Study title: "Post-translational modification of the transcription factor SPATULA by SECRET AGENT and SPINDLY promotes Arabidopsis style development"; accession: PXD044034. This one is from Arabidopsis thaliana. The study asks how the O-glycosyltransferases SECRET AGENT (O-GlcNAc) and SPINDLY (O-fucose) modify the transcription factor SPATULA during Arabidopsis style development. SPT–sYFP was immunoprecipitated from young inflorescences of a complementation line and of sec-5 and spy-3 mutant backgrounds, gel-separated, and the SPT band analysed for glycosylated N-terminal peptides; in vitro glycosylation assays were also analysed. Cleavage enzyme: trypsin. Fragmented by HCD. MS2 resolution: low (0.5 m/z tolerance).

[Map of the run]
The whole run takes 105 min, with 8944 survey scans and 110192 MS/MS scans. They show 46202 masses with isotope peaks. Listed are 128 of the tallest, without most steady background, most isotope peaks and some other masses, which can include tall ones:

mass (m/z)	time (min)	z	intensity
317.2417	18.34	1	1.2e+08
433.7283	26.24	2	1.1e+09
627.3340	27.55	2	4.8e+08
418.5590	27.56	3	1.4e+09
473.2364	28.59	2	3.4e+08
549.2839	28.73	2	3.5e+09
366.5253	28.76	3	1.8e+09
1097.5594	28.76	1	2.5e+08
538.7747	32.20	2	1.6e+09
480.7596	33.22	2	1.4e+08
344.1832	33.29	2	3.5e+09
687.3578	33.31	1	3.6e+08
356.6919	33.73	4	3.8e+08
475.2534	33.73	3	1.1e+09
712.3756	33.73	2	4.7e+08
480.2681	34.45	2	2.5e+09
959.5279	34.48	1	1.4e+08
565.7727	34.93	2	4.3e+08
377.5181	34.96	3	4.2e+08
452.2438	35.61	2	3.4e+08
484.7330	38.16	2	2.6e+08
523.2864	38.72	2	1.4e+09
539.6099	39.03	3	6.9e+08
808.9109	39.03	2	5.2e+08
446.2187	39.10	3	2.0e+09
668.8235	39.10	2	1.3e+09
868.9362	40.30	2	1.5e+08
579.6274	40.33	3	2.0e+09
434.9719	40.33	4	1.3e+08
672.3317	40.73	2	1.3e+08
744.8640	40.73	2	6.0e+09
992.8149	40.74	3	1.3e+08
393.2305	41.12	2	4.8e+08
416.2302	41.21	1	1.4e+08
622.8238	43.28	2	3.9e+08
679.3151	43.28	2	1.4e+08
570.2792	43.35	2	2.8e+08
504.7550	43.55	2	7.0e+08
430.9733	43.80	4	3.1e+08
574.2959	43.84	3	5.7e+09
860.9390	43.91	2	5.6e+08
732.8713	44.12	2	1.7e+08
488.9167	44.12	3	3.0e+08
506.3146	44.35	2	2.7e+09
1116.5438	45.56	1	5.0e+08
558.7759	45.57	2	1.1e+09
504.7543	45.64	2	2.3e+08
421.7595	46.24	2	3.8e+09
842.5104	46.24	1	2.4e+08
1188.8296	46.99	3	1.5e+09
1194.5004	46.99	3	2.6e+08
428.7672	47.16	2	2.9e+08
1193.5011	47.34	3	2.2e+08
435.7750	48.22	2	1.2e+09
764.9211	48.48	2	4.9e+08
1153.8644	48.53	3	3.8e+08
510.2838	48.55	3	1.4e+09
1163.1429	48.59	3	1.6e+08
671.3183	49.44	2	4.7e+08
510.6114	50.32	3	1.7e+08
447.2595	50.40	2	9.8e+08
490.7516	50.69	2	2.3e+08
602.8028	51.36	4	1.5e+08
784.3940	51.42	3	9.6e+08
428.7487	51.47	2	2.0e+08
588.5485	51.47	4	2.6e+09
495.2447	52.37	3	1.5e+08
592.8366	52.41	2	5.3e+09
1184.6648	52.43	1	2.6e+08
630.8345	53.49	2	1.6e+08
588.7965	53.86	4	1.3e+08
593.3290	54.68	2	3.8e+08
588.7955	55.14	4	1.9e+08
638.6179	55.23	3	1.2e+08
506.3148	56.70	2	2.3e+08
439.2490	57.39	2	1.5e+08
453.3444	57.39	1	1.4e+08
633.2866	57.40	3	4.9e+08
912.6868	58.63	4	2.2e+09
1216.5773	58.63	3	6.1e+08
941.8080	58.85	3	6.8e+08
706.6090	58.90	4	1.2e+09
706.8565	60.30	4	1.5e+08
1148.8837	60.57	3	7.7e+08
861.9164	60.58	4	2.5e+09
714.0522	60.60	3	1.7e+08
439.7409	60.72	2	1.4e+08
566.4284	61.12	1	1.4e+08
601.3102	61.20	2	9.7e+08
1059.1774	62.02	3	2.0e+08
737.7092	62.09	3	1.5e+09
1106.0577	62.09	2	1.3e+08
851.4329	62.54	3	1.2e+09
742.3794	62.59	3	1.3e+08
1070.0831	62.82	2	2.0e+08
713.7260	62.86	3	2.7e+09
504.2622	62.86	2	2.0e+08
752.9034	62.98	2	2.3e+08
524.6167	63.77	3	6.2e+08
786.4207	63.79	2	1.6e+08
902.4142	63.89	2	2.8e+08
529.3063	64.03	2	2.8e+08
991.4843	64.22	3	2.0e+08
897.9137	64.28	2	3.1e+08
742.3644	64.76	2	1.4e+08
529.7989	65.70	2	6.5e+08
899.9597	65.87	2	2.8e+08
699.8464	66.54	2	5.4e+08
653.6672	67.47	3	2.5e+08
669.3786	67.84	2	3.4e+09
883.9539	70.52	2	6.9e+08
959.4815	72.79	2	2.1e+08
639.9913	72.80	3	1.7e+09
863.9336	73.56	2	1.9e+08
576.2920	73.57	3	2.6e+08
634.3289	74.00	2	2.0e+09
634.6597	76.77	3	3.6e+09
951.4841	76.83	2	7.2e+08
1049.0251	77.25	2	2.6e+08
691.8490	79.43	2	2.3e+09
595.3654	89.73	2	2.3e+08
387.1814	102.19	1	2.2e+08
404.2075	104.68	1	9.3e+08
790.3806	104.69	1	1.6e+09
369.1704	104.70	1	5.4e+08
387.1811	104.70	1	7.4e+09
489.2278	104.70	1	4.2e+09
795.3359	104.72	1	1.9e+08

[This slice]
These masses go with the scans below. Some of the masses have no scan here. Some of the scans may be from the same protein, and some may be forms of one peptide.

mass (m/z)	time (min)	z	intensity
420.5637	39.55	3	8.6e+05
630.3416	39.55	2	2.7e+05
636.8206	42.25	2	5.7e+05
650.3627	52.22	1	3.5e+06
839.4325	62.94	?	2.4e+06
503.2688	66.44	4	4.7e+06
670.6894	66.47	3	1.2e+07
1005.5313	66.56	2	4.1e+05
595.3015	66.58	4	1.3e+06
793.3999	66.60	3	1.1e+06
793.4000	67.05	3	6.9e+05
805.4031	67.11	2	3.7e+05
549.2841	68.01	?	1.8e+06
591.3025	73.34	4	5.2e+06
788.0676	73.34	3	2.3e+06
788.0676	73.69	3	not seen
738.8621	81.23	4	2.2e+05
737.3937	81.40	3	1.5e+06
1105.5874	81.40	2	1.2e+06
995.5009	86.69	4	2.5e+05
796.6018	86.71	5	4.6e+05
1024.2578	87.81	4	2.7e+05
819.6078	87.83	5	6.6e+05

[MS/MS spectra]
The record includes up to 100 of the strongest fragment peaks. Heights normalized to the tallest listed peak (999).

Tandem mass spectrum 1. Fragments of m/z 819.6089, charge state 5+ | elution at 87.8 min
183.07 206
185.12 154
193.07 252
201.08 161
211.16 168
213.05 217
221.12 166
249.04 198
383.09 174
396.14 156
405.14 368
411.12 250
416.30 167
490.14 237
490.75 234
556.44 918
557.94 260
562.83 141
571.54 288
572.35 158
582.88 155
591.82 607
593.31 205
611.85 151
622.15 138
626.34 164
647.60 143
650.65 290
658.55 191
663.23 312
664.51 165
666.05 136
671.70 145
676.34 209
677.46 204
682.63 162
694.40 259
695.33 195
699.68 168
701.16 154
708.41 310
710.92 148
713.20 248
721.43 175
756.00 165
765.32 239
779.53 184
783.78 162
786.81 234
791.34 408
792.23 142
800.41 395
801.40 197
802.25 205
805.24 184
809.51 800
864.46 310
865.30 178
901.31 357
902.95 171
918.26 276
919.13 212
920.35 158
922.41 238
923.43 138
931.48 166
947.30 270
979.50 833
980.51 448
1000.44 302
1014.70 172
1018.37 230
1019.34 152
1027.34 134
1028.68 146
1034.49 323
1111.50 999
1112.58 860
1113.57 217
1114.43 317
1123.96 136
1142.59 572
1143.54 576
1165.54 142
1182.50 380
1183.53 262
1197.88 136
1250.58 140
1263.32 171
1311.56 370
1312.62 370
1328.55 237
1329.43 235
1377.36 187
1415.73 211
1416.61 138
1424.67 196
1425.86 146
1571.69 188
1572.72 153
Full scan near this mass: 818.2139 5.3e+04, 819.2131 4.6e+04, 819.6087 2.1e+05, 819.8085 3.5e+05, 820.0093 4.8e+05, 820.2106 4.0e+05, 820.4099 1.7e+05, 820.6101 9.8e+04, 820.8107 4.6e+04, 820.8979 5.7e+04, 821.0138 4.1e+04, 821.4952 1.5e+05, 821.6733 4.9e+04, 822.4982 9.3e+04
First choice: DPERPITIGYISPDFFTHSVSYFIEAPLTHHDYTK 0.99
Source protein: Probable UDP-N-acetylglucosamine--peptide N-acetylglucosaminyltransferase SPINDLY (SPY, Q96301)
Assigned peaks:
411.12: y(3)
663.23: y(5)
800.41: y(6)
901.31: y(7)
1111.50: y(9)
556.44: y(9)^2
1182.50: y(10)
591.82: y(10)^2
1311.56: y(11)
1424.67: y(12)
1571.69: y(13)
1328.55: y(22)^2
213.05: b(2)
708.41: b(6)
809.51: b(7)
405.14: b(7)^2
922.41: b(8)
979.50: b(9)
1142.59: b(10)
1165.54: y(10)-NH3
791.34: b(7)-H2O
185.12: a(2)
792.23: b(7)-H2O iso1
801.40: y(6) iso1
923.43: b(8) iso1
980.51: b(9) iso1
1112.58: y(9) iso1
1183.53: y(10) iso1
1312.62: y(11) iso1
1425.86: y(12) iso1
1572.72: y(13) iso1

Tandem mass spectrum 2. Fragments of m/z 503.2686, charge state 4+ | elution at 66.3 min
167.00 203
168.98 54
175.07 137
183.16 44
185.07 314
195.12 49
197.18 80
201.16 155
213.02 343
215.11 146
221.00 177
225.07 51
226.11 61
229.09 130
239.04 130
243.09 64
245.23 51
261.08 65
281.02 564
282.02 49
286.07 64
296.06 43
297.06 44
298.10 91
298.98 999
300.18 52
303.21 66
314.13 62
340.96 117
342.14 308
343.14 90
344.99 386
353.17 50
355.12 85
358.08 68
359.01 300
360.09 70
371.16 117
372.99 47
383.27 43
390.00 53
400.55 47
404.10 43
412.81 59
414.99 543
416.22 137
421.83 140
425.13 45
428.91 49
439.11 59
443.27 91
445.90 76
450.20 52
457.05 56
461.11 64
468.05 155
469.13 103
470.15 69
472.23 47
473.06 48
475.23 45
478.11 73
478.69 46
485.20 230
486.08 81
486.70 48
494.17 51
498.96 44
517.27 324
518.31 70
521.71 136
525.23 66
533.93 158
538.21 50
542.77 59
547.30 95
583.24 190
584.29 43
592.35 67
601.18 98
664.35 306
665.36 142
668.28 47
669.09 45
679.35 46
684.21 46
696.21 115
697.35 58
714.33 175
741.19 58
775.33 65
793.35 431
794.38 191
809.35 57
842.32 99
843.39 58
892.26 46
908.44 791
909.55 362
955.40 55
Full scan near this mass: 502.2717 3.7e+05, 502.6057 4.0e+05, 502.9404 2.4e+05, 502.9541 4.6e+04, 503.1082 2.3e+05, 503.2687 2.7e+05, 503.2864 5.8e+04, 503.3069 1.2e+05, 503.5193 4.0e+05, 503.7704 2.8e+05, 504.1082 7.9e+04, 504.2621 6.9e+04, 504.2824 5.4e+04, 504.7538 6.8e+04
First choice: EDKIDILVELTGHTANNK 0.99
Source protein: Probable UDP-N-acetylglucosamine--peptide N-acetylglucosaminyltransferase SPINDLY (SPY, Q96301)
Assigned peaks:
261.08: y(2)
547.30: y(5)
684.21: y(6)
371.16: y(7)^2
842.32: y(8)
421.83: y(8)^2
955.40: y(9)
542.77: y(10)^2
592.35: y(11)^2
601.18: b(5)
714.33: b(6)
664.35: b(12)^2
533.93: y(10)-H2O^2
355.12: b(3)-H2O
908.44: b(8)-H2O
344.99: a(3)
583.24: b(5)-H2O or y(11)-H2O^2
843.39: y(8) iso1
909.55: b(8)-H2O iso1

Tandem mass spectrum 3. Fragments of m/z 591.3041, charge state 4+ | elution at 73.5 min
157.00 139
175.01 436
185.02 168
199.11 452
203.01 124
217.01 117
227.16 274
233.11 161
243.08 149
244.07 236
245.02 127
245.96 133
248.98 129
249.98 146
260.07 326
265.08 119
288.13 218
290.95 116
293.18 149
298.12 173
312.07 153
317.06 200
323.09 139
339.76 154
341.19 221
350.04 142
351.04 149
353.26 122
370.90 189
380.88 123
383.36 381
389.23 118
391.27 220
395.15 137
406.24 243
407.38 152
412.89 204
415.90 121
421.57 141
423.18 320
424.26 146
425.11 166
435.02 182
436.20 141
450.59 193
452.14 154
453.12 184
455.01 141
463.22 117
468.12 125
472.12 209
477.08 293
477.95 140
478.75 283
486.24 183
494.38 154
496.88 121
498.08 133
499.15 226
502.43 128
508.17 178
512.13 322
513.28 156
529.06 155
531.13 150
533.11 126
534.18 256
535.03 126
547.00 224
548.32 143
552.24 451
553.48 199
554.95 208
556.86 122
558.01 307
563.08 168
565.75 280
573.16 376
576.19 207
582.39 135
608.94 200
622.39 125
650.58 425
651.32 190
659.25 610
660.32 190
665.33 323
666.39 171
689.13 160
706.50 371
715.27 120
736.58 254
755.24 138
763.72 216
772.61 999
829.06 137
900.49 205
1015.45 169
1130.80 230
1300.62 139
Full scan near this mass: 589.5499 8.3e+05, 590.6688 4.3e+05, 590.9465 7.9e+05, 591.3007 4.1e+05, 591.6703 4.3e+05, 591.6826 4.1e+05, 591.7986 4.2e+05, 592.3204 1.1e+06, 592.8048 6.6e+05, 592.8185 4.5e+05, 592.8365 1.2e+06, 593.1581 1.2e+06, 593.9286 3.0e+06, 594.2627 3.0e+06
First choice: LLAMNYINEGLDDKLFEAHR 0.99
Source protein: Probable UDP-N-acetylglucosamine--peptide N-acetylglucosaminyltransferase SPINDLY (SPY, Q96301)
Assigned peaks:
175.01: y(1)
312.07: y(2)
383.36: y(3)
512.13: y(4)
659.25: y(5)
900.49: y(7)
1015.45: y(8)
1130.80: y(9)
622.39: y(10)^2
1300.62: y(11)
650.58: y(11)^2
829.06: y(14)^2
227.16: b(2)
298.12: b(3)
706.50: b(6)
665.33: b(12)-H2O^2
199.11: a(2)
772.61: y(6) or y(13)^2
660.32: y(5) iso1

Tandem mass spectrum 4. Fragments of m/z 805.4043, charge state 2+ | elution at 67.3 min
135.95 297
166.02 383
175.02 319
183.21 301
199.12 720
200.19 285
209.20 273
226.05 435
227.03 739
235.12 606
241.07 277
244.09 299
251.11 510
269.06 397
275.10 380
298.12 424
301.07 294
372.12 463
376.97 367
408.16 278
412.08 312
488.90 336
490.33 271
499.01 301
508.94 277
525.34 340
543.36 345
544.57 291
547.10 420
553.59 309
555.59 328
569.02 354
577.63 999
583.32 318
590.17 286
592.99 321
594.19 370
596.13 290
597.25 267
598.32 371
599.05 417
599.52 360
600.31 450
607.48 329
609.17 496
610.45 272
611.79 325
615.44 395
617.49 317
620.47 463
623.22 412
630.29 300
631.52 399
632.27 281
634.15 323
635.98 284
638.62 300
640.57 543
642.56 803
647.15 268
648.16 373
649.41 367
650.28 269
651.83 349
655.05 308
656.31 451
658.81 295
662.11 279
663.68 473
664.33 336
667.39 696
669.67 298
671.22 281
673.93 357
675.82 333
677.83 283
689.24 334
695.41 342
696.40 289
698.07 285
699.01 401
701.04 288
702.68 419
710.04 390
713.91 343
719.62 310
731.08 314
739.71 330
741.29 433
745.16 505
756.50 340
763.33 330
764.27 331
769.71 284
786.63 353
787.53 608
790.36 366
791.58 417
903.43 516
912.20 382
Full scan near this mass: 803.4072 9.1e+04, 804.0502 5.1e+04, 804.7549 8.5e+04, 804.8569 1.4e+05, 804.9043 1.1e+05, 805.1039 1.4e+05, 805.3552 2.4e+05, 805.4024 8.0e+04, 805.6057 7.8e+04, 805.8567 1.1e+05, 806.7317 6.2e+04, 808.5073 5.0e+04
First choice: LLAMNYINEGLDDK via the M+1 peak 0.99
Source protein: Probable UDP-N-acetylglucosamine--peptide N-acetylglucosaminyltransferase SPINDLY (SPY, Q96301)
Assigned peaks:
376.97: y(3)
490.33: y(4)
547.10: y(5)
790.36: y(7)
903.43: y(8)
227.03: b(2)
298.12: b(3)
244.09: y(2)-H2O
209.20: b(2)-H2O
199.12: a(2)
135.95: imm(Y)

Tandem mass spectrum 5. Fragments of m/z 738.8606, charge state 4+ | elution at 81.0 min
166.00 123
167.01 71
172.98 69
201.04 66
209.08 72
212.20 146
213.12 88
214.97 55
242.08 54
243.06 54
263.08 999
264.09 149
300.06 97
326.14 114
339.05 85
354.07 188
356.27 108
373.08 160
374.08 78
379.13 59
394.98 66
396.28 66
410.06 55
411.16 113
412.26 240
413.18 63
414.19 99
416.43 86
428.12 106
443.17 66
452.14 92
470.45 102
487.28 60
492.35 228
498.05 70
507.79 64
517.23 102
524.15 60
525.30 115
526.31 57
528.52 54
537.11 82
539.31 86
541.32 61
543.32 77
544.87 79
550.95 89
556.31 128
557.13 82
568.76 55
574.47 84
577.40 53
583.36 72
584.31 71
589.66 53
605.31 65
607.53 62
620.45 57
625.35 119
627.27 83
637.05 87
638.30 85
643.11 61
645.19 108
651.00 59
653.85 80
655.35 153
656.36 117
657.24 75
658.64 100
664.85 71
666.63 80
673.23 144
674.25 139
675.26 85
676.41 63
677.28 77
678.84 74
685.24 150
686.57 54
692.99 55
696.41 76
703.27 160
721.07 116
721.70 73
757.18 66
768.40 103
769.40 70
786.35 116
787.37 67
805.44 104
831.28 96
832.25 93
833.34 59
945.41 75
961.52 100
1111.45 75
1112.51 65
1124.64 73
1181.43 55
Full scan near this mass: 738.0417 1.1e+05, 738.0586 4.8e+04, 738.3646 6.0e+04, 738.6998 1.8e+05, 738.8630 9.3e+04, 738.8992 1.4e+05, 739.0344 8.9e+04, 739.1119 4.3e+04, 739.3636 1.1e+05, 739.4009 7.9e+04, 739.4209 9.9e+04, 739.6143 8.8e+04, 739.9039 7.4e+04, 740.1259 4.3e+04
Compared with scan 1, this peptide measures about 1141.59 Da lighter. The peaks in common include that scan's y(3), y(9) and y(9)^2.
First choice: ISPDFFTHSVSYFIEAPLTHHDYTK 0.65; else something unlisted 0.35
Source protein: Probable UDP-N-acetylglucosamine--peptide N-acetylglucosaminyltransferase SPINDLY (SPY, Q96301), if the peptide is right
Assigned peaks:
411.16: y(3)
1111.45: y(9)
556.31: y(9)^2
786.35: y(13)^2
201.04: b(2)
945.41: b(8)
1112.51: y(9) iso1

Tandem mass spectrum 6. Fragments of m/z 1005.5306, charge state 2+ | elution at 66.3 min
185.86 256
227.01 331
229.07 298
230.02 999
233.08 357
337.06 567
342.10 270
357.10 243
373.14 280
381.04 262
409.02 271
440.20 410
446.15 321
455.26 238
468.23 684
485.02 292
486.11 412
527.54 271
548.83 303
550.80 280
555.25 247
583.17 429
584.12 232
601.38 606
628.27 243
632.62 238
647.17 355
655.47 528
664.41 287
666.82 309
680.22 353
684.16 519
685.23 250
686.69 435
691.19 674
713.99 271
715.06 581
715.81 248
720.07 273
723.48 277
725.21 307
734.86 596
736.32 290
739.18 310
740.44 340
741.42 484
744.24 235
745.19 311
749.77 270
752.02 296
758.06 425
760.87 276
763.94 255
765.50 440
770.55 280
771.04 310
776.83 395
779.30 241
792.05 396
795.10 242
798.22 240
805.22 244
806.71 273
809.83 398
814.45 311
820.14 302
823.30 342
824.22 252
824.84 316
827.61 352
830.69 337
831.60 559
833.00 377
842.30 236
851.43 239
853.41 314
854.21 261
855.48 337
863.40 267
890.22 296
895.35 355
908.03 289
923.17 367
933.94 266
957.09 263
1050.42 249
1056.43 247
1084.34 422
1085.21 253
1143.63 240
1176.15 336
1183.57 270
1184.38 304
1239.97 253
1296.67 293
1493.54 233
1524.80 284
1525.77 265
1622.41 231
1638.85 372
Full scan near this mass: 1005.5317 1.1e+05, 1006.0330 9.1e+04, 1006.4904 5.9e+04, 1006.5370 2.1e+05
Same neutral mass as scan 2, at another charge and at about the same time. Recurring here: that scan's b(5), y(6) and y(8).
First choice: EDKIDILVELTGHTANNK 0.99
Source protein: Probable UDP-N-acetylglucosamine--peptide N-acetylglucosaminyltransferase SPINDLY (SPY, Q96301)
Assigned peaks:
446.15: y(4)
684.16: y(6)
741.42: y(7)
842.30: y(8)
1084.34: y(10)
1183.57: y(11)
1296.67: y(12)
1524.80: y(14)
373.14: b(3)
486.11: b(4)
601.38: b(5)
357.10: y(3)-H2O
227.01: b(2)-H2O
583.17: b(5)-H2O
685.23: y(6) iso1
1085.21: y(10) iso1
1525.77: y(14) iso1

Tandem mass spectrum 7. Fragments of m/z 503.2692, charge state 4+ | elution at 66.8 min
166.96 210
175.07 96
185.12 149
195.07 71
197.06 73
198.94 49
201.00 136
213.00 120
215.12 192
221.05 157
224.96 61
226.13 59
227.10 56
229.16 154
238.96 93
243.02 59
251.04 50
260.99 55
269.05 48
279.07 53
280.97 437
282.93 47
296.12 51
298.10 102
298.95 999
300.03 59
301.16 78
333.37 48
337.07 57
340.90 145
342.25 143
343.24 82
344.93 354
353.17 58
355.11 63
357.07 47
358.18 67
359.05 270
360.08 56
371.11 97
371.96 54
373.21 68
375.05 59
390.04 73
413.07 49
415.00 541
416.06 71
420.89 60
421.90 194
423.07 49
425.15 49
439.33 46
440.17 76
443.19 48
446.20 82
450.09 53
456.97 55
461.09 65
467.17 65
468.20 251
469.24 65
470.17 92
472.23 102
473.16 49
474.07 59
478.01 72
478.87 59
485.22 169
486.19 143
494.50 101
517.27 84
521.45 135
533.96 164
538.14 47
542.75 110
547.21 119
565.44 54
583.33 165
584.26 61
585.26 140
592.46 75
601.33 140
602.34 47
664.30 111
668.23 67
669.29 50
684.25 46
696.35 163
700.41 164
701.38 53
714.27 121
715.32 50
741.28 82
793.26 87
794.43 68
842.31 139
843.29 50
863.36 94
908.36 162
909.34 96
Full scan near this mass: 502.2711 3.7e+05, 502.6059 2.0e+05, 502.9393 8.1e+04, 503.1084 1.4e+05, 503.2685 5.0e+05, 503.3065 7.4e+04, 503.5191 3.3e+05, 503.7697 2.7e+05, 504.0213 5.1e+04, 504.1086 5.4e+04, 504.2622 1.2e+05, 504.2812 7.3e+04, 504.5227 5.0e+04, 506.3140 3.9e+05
The same neutral mass as scan 6, at another charge and at about the same time. Shared peaks include scan 6's b(3), b(5), y(4), y(6), y(7) and y(8).
First choice: EDKIDILVELTGHTANNK 0.99
Source protein: Probable UDP-N-acetylglucosamine--peptide N-acetylglucosaminyltransferase SPINDLY (SPY, Q96301)
Assigned peaks:
260.99: y(2)
375.05: y(3)
446.20: y(4)
547.21: y(5)
684.25: y(6)
741.28: y(7)
842.31: y(8)
421.90: y(8)^2
542.75: y(10)^2
373.21: b(3)
601.33: b(5)
714.27: b(6)
585.26: b(10)^2
664.30: b(12)^2
468.20: b(4)-H2O
344.93: a(3)
696.35: b(6)-H2O or y(13)-H2O^2
469.24: b(4)-H2O iso1
602.34: b(5) iso1
715.32: b(6) iso1
843.29: y(8) iso1

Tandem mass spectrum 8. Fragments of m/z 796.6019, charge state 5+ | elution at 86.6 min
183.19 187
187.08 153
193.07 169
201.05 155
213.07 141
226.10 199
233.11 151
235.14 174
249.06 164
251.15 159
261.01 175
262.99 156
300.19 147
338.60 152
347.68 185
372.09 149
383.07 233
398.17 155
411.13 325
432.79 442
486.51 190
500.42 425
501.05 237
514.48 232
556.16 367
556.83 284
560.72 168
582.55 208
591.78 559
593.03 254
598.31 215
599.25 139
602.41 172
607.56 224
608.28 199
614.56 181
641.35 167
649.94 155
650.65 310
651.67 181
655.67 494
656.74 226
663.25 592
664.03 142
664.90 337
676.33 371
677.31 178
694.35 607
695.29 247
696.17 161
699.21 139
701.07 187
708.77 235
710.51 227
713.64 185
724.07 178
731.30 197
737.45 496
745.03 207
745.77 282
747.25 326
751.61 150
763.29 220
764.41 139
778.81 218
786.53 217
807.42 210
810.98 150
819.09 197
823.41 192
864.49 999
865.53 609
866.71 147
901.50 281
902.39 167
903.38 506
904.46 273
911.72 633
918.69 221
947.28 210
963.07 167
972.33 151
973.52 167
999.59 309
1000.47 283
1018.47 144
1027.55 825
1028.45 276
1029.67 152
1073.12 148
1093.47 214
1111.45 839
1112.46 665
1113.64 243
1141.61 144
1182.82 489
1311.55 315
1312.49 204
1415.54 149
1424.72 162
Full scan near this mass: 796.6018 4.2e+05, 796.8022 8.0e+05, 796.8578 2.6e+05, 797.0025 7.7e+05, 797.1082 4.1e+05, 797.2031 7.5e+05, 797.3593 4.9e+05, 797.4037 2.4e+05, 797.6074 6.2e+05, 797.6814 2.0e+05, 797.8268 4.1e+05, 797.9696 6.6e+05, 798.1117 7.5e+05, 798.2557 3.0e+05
Against scan 1, this peptide measures about 115.03 Da lighter. Shared peaks include scan 1's y(3), y(5), y(7), y(9), y(9)^2, y(10)^2, y(11) and y(12). Shifted by that mass, divided by the ion's charge: scan 1's b(7) to 694.35 (b(6) here), b(7)^2 to 347.68 (b(6)^2 here), b(8) to 807.42 (b(7) here), b(9) to 864.49 (b(8) here), b(10) to 1027.55 (b(9) here).
First choice: PERPITIGYISPDFFTHSVSYFIEAPLTHHDYTK 0.99
Source protein: Probable UDP-N-acetylglucosamine--peptide N-acetylglucosaminyltransferase SPINDLY (SPY, Q96301)
Assigned peaks:
411.13: y(3)
663.25: y(5)
901.50: y(7)
1111.45: y(9)
556.16: y(9)^2
591.78: y(10)^2
1311.55: y(11)
1424.72: y(12)
786.53: y(13)^2
1073.12: y(18)^2
383.07: b(3)
694.35: b(6)
347.68: b(6)^2
807.42: b(7)
864.49: b(8)
432.79: b(8)^2
1027.55: b(9)
514.48: b(9)^2
614.56: b(11)^2
1093.47: y(9)-H2O
676.33: b(6)-H2O
695.29: b(6) iso1
865.53: b(8) iso1
902.39: y(7) iso1
1028.45: b(9) iso1
1112.46: y(9) iso1
1312.49: y(11) iso1

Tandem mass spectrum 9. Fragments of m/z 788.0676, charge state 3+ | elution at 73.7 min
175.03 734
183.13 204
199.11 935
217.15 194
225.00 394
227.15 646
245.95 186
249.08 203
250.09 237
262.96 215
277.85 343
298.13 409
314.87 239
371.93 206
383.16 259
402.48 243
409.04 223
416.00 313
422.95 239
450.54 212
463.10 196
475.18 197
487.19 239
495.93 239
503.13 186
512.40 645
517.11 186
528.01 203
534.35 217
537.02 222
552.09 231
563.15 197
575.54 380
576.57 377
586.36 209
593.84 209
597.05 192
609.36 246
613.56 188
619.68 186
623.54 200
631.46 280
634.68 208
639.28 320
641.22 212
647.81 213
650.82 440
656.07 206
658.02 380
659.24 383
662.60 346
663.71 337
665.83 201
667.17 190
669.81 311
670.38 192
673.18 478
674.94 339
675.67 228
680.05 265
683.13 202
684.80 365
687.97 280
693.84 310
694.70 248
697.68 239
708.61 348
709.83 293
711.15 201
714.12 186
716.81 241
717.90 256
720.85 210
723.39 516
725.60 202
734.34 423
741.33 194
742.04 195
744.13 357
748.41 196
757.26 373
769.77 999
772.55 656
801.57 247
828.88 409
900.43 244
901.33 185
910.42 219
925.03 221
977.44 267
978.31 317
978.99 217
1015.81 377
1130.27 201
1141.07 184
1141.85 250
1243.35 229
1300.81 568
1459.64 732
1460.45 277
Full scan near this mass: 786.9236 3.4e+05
Same neutral mass as scan 3, in a different charge state and at about the same time. Recurring here: scan 3's y(3), y(4), y(5), y(7), y(8), y(11), y(11)^2 and y(14)^2.
First choice: LLAMNYINEGLDDKLFEAHR 0.99
Source protein: Probable UDP-N-acetylglucosamine--peptide N-acetylglucosaminyltransferase SPINDLY (SPY, Q96301)
Assigned peaks:
175.03: y(1)
383.16: y(3)
512.40: y(4)
659.24: y(5)
900.43: y(7)
1015.81: y(8)
1300.81: y(11)
650.82: y(11)^2
828.88: y(14)^2
910.42: y(15)^2
227.15: b(2)
298.13: b(3)
801.57: b(7)-H2O
199.11: a(2)
772.55: y(6) or y(13)^2

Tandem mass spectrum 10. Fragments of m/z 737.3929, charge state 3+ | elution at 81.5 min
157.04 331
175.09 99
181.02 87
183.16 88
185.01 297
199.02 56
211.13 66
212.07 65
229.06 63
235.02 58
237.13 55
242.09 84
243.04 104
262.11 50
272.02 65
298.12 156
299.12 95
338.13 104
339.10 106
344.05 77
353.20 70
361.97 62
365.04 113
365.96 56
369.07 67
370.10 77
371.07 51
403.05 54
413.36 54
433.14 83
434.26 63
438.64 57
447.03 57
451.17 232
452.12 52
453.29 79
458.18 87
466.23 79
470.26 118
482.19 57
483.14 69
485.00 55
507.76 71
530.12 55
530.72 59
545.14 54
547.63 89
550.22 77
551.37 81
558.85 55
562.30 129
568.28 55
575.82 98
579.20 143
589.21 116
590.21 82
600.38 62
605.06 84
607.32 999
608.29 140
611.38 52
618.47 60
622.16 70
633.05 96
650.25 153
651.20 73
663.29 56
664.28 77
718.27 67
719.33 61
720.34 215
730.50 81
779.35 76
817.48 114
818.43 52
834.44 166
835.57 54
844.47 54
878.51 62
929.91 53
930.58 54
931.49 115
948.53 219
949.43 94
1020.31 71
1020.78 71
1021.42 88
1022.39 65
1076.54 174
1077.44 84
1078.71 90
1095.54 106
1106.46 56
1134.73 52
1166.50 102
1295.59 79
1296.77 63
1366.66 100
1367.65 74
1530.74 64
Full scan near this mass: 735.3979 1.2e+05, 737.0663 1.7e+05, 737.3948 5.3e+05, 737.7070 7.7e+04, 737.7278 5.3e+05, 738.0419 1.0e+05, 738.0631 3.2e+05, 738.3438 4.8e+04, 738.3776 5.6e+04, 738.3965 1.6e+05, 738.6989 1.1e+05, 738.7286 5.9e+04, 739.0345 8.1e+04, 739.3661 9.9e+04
First choice: AILANPTYAEAFNNLGVLYR 0.99
Source protein: Probable UDP-N-acetylglucosamine--peptide N-acetylglucosaminyltransferase SPINDLY (SPY, Q96301)
Assigned peaks:
175.09: y(1)
338.13: y(2)
451.17: y(3)
550.22: y(4)
607.32: y(5)
720.34: y(6)
834.44: y(7)
948.53: y(8)
1095.54: y(9)
1166.50: y(10)
1295.59: y(11)
1366.66: y(12)
185.01: b(2)
298.12: b(3)
369.07: b(4)
483.14: b(5)
242.09: b(5)^2
844.47: b(8)
458.18: b(9)^2
433.14: y(3)-H2O
589.21: y(5)-H2O
817.48: y(7)-NH3
931.49: y(8)-NH3
466.23: b(5)-NH3
562.30: b(6)-H2O
663.29: b(7)-H2O
664.28: b(7)-NH3
157.04: a(2) or y(1)-H2O
452.12: y(3) iso1
608.29: y(5) iso1
818.43: y(7)-NH3 iso1
835.57: y(7) iso1
949.43: y(8) iso1
1296.77: y(11) iso1
1367.65: y(12) iso1

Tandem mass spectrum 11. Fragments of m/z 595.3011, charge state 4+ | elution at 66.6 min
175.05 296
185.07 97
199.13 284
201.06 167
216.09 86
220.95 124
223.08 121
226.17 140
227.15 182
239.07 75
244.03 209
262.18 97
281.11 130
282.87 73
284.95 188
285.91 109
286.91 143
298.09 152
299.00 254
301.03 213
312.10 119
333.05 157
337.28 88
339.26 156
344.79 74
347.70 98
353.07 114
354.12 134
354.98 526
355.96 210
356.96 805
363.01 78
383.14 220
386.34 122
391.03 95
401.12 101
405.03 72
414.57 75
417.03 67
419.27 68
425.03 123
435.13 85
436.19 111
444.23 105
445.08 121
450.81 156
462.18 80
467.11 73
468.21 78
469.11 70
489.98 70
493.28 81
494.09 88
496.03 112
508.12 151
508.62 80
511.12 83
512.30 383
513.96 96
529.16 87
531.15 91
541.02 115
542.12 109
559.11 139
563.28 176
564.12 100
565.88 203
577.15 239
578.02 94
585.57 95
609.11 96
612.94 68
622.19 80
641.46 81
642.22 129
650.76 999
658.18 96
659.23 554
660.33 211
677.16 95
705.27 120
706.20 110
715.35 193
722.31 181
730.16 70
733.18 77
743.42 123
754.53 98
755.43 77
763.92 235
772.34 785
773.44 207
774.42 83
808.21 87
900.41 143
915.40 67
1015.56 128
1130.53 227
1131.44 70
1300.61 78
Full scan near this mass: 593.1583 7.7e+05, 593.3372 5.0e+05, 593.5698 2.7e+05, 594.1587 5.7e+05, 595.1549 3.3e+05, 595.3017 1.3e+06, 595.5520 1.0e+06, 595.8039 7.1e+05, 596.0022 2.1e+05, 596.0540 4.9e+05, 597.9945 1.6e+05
Relative to scan 3, the neutral mass is about 15.99 Da heavier. Shared peaks include that scan's y(4), y(5), y(7), y(8), y(9), y(10)^2, y(11) and y(11)^2. Moved by the same mass: scan 3's b(6) to 722.31.
First choice: LLAM(ox)NYINEGLDDKLFEAHR 0.99
Source protein: Probable UDP-N-acetylglucosamine--peptide N-acetylglucosaminyltransferase SPINDLY (SPY, Q96301)
Assigned peaks:
175.05: y(1)
312.10: y(2)
383.14: y(3)
512.30: y(4)
659.23: y(5)
772.34: y(6)
900.41: y(7)
450.81: y(7)^2
1015.56: y(8)
1130.53: y(9)
565.88: y(9)^2
622.19: y(10)^2
1300.61: y(11)
650.76: y(11)^2
715.35: y(12)^2
227.15: b(2)
298.09: b(3)
722.31: b(6)
705.27: b(6)-NH3
199.13: a(2)
660.33: y(5) iso1
773.44: y(6) iso1
1131.44: y(9) iso1

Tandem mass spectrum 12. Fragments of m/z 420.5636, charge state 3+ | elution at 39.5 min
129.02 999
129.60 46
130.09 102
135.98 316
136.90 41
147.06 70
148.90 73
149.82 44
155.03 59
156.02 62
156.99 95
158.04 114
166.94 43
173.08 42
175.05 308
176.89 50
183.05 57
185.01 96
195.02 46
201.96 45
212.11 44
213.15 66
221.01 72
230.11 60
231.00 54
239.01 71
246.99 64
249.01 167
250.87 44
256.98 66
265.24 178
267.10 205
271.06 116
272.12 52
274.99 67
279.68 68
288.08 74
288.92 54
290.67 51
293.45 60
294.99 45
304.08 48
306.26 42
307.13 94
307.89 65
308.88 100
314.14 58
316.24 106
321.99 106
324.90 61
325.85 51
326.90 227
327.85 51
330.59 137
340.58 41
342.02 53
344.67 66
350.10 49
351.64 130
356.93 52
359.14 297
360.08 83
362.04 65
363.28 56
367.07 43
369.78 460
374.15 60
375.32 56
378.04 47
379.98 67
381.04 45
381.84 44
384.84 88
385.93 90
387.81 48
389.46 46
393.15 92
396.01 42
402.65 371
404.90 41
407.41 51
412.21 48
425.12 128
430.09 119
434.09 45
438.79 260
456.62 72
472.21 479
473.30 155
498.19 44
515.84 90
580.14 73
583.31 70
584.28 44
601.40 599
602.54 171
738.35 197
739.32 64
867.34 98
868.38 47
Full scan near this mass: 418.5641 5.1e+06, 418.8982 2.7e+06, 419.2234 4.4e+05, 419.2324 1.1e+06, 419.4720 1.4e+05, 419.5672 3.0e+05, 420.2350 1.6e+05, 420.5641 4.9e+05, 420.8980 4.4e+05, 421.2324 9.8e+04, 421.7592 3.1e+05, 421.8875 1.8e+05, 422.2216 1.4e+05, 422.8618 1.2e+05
First choice: TKYEHELALR 0.99
Source protein: Keratin, type I cytoskeletal 16 (KRT16, P08779, Homo sapiens) (or a close relative), a common contaminant
Assigned peaks:
175.05: y(1)
288.08: y(2)
359.14: y(3)
472.21: y(4)
601.40: y(5)
738.35: y(6)
369.78: y(6)^2
867.34: y(7)
515.84: y(8)^2
230.11: b(2)
393.15: b(3)
330.59: b(5)^2
156.99: y(1)-H2O
158.04: y(1)-NH3
425.12: y(7)-H2O^2
212.11: b(2)-H2O
135.98: imm(Y)
360.08: y(3) iso1
473.30: y(4) iso1
602.54: y(5) iso1
739.32: y(6) iso1
868.38: y(7) iso1

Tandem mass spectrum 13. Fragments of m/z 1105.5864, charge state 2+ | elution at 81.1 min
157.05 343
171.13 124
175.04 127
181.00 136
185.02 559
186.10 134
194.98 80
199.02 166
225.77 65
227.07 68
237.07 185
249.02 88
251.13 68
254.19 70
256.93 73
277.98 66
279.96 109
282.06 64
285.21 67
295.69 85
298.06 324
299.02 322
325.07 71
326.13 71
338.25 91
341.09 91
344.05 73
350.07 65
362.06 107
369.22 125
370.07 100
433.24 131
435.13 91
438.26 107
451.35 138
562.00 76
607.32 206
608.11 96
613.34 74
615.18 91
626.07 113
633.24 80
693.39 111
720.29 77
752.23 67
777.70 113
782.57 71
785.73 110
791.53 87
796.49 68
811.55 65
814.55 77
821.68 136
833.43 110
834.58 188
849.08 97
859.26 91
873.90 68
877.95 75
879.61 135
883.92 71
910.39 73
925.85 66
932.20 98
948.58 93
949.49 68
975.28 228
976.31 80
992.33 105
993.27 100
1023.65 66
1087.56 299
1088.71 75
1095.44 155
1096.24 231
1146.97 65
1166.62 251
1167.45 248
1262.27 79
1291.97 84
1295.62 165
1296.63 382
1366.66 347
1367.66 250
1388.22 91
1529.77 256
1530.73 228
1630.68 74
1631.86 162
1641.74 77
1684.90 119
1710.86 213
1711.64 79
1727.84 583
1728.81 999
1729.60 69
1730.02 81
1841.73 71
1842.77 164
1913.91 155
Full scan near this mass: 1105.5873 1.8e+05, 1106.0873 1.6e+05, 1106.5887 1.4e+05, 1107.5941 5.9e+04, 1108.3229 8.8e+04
Same neutral mass as scan 10, at another charge and at about the same time. Recurring here: that scan's y(5), y(6), y(7), y(8), y(9), y(10), y(11) and y(12).
First choice: AILANPTYAEAFNNLGVLYR 0.99
Source protein: Probable UDP-N-acetylglucosamine--peptide N-acetylglucosaminyltransferase SPINDLY (SPY, Q96301)
Assigned peaks:
175.04: y(1)
338.25: y(2)
451.35: y(3)
607.32: y(5)
720.29: y(6)
834.58: y(7)
948.58: y(8)
1095.44: y(9)
1166.62: y(10)
1295.62: y(11)
1366.66: y(12)
1529.77: y(13)
1630.68: y(14)
1727.84: y(15)
1841.73: y(16)
185.02: b(2)
298.06: b(3)
369.22: b(4)
433.24: y(3)-H2O
1710.86: y(15)-NH3
157.05: a(2)
1087.56: a(11)
949.49: y(8) iso1
1367.66: y(12) iso1
1530.73: y(13) iso1

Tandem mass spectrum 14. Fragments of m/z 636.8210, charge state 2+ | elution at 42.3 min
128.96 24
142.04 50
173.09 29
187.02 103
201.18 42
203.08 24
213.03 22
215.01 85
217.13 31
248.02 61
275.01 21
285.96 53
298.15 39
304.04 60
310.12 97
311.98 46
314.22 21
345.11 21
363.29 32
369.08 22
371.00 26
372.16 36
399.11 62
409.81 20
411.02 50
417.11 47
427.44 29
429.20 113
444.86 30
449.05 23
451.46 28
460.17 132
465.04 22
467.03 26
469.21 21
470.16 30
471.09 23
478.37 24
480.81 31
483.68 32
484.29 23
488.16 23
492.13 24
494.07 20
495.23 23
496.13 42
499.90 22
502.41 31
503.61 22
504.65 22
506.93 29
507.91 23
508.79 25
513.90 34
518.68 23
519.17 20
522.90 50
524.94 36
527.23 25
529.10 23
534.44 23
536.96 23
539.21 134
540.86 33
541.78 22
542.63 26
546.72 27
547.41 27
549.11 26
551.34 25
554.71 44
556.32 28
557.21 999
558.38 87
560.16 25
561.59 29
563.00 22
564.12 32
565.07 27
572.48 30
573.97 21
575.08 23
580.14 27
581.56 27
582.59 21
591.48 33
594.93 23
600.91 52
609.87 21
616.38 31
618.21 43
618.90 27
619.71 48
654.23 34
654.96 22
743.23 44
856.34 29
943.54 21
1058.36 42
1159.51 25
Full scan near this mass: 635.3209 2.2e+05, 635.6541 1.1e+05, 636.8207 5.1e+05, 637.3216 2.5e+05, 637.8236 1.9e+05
First choice: ITDSLADPPDTK 0.99
Source protein: Probable UDP-N-acetylglucosamine--peptide N-acetylglucosaminyltransferase SPINDLY (SPY, Q96301)
Assigned peaks:
248.02: y(2)
460.17: y(4)
557.21: y(5)
743.23: y(7)
856.34: y(8)
429.20: y(8)^2
1058.36: y(10)
1159.51: y(11)
215.01: b(2)
417.11: b(4)
128.96: y(1)-H2O
345.11: y(3)-H2O
539.21: y(5)-H2O
654.23: y(6)-H2O
311.98: b(3)-H2O
399.11: b(4)-H2O
187.02: a(2)
558.38: y(5) iso1

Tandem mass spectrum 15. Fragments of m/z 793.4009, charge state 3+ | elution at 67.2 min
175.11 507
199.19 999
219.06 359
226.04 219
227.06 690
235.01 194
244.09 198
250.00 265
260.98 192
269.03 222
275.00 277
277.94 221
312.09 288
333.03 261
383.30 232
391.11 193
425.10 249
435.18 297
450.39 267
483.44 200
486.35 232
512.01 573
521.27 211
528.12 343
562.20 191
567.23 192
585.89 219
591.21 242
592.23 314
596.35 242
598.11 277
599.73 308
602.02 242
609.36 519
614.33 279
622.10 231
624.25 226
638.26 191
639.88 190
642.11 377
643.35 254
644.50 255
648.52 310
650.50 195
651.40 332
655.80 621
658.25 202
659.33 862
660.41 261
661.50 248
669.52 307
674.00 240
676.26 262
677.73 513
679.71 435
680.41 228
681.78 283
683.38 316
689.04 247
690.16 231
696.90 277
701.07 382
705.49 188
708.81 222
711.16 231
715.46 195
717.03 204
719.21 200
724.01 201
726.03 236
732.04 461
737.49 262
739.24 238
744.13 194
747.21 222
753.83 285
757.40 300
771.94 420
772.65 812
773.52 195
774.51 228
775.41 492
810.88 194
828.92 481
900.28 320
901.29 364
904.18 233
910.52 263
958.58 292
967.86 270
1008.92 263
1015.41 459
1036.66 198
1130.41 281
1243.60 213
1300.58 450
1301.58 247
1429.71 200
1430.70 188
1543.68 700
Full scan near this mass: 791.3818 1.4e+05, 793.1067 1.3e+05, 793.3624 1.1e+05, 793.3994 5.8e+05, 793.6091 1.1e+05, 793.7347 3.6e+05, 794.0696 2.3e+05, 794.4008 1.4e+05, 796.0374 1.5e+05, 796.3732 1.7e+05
The same neutral mass as scan 11, in a different charge state. Recurring here: scan 11's y(4), y(5), y(7), y(8), y(9), y(10)^2, y(11) and y(12)^2.
First choice: LLAM(ox)NYINEGLDDKLFEAHR 0.99
Source protein: Probable UDP-N-acetylglucosamine--peptide N-acetylglucosaminyltransferase SPINDLY (SPY, Q96301)
Assigned peaks:
175.11: y(1)
312.09: y(2)
383.30: y(3)
512.01: y(4)
659.33: y(5)
900.28: y(7)
1015.41: y(8)
1130.41: y(9)
1243.60: y(10)
622.10: y(10)^2
1300.58: y(11)
1429.71: y(12)
715.46: y(12)^2
1543.68: y(13)
772.65: y(13)^2
828.92: y(14)^2
910.52: y(15)^2
967.86: y(16)^2
227.06: b(2)
199.19: a(2)
660.41: y(5) iso1
1301.58: y(11) iso1
1430.70: y(12) iso1

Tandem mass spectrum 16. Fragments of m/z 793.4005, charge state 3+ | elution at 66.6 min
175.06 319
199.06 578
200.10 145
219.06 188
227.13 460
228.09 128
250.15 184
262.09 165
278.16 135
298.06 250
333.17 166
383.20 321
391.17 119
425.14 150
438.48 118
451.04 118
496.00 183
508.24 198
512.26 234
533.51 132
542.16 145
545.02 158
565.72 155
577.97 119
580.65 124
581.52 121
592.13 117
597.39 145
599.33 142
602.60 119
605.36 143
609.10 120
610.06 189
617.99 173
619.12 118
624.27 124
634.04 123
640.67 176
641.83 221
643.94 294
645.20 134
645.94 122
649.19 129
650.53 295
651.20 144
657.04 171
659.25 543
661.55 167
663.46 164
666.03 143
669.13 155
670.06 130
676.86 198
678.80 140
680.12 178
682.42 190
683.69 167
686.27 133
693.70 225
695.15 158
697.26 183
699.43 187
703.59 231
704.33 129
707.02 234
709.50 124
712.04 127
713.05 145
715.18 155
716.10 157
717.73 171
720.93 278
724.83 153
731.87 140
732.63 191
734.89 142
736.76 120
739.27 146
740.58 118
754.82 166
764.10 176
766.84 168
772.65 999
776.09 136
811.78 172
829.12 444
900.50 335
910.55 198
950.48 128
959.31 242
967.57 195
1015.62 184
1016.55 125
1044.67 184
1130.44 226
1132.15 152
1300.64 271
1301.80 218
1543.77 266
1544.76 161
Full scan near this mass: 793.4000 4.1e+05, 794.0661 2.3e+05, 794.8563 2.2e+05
Same precursor as scan 15. The peaks in common include scan 15's y(8), y(9), y(11), y(13), y(13)^2, y(14)^2, y(15)^2 and y(16)^2.
First choice: LLAM(ox)NYINEGLDDKLFEAHR 0.99
Source protein: Probable UDP-N-acetylglucosamine--peptide N-acetylglucosaminyltransferase SPINDLY (SPY, Q96301)
Assigned peaks:
175.06: y(1)
383.20: y(3)
512.26: y(4)
659.25: y(5)
900.50: y(7)
1015.62: y(8)
508.24: y(8)^2
1130.44: y(9)
565.72: y(9)^2
1300.64: y(11)
1543.77: y(13)
772.65: y(13)^2
829.12: y(14)^2
910.55: y(15)^2
967.57: y(16)^2
227.13: b(2)
682.42: b(12)^2
704.33: b(6)-H2O
199.06: a(2)
1016.55: y(8) iso1
1301.80: y(11) iso1
1544.76: y(13) iso1

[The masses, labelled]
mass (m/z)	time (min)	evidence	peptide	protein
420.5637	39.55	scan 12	TKYEHELALR	KRT16 of Homo sapiens (or a close relative), a contaminant
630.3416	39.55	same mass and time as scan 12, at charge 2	TKYEHELALR	KRT16 of Homo sapiens (or a close relative), a contaminant
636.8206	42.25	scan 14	ITDSLADPPDTK	SPY
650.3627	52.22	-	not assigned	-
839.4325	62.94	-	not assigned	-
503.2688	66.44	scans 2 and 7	EDKIDILVELTGHTANNK	SPY
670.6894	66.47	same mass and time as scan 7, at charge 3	EDKIDILVELTGHTANNK	SPY
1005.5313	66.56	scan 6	EDKIDILVELTGHTANNK	SPY
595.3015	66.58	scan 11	LLAM(ox)NYINEGLDDKLFEAHR	SPY
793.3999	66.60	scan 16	LLAM(ox)NYINEGLDDKLFEAHR	SPY
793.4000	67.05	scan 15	LLAM(ox)NYINEGLDDKLFEAHR	SPY
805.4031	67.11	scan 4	LLAMNYINEGLDDK via the M+1 peak	SPY
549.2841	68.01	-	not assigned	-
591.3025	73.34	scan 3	LLAMNYINEGLDDKLFEAHR	SPY
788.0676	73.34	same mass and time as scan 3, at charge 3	LLAMNYINEGLDDKLFEAHR	SPY
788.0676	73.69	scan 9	LLAMNYINEGLDDKLFEAHR	SPY
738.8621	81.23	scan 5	ISPDFFTHSVSYFIEAPLTHHDYTK (uncertain)	SPY, if the peptide is right
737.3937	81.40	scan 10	AILANPTYAEAFNNLGVLYR	SPY
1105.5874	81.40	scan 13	AILANPTYAEAFNNLGVLYR	SPY
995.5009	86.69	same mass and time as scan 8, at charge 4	PERPITIGYISPDFFTHSVSYFIEAPLTHHDYTK	SPY
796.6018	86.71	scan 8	PERPITIGYISPDFFTHSVSYFIEAPLTHHDYTK	SPY
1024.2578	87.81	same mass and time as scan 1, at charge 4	DPERPITIGYISPDFFTHSVSYFIEAPLTHHDYTK	SPY
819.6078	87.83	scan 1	DPERPITIGYISPDFFTHSVSYFIEAPLTHHDYTK	SPY

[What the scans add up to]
- Scans 1, 2, 3, 4, 6, 7, 8, 9, 10, 11, 13, 14, 15 and 16: 7 peptides of Probable UDP-N-acetylglucosamine--peptide N-acetylglucosaminyltransferase SPINDLY (SPY, Q96301). These scans cover residues 389-408, 438-457, 478-512, 559-576 and 607-618 of its 914 residues. Scan 5 may belong here too.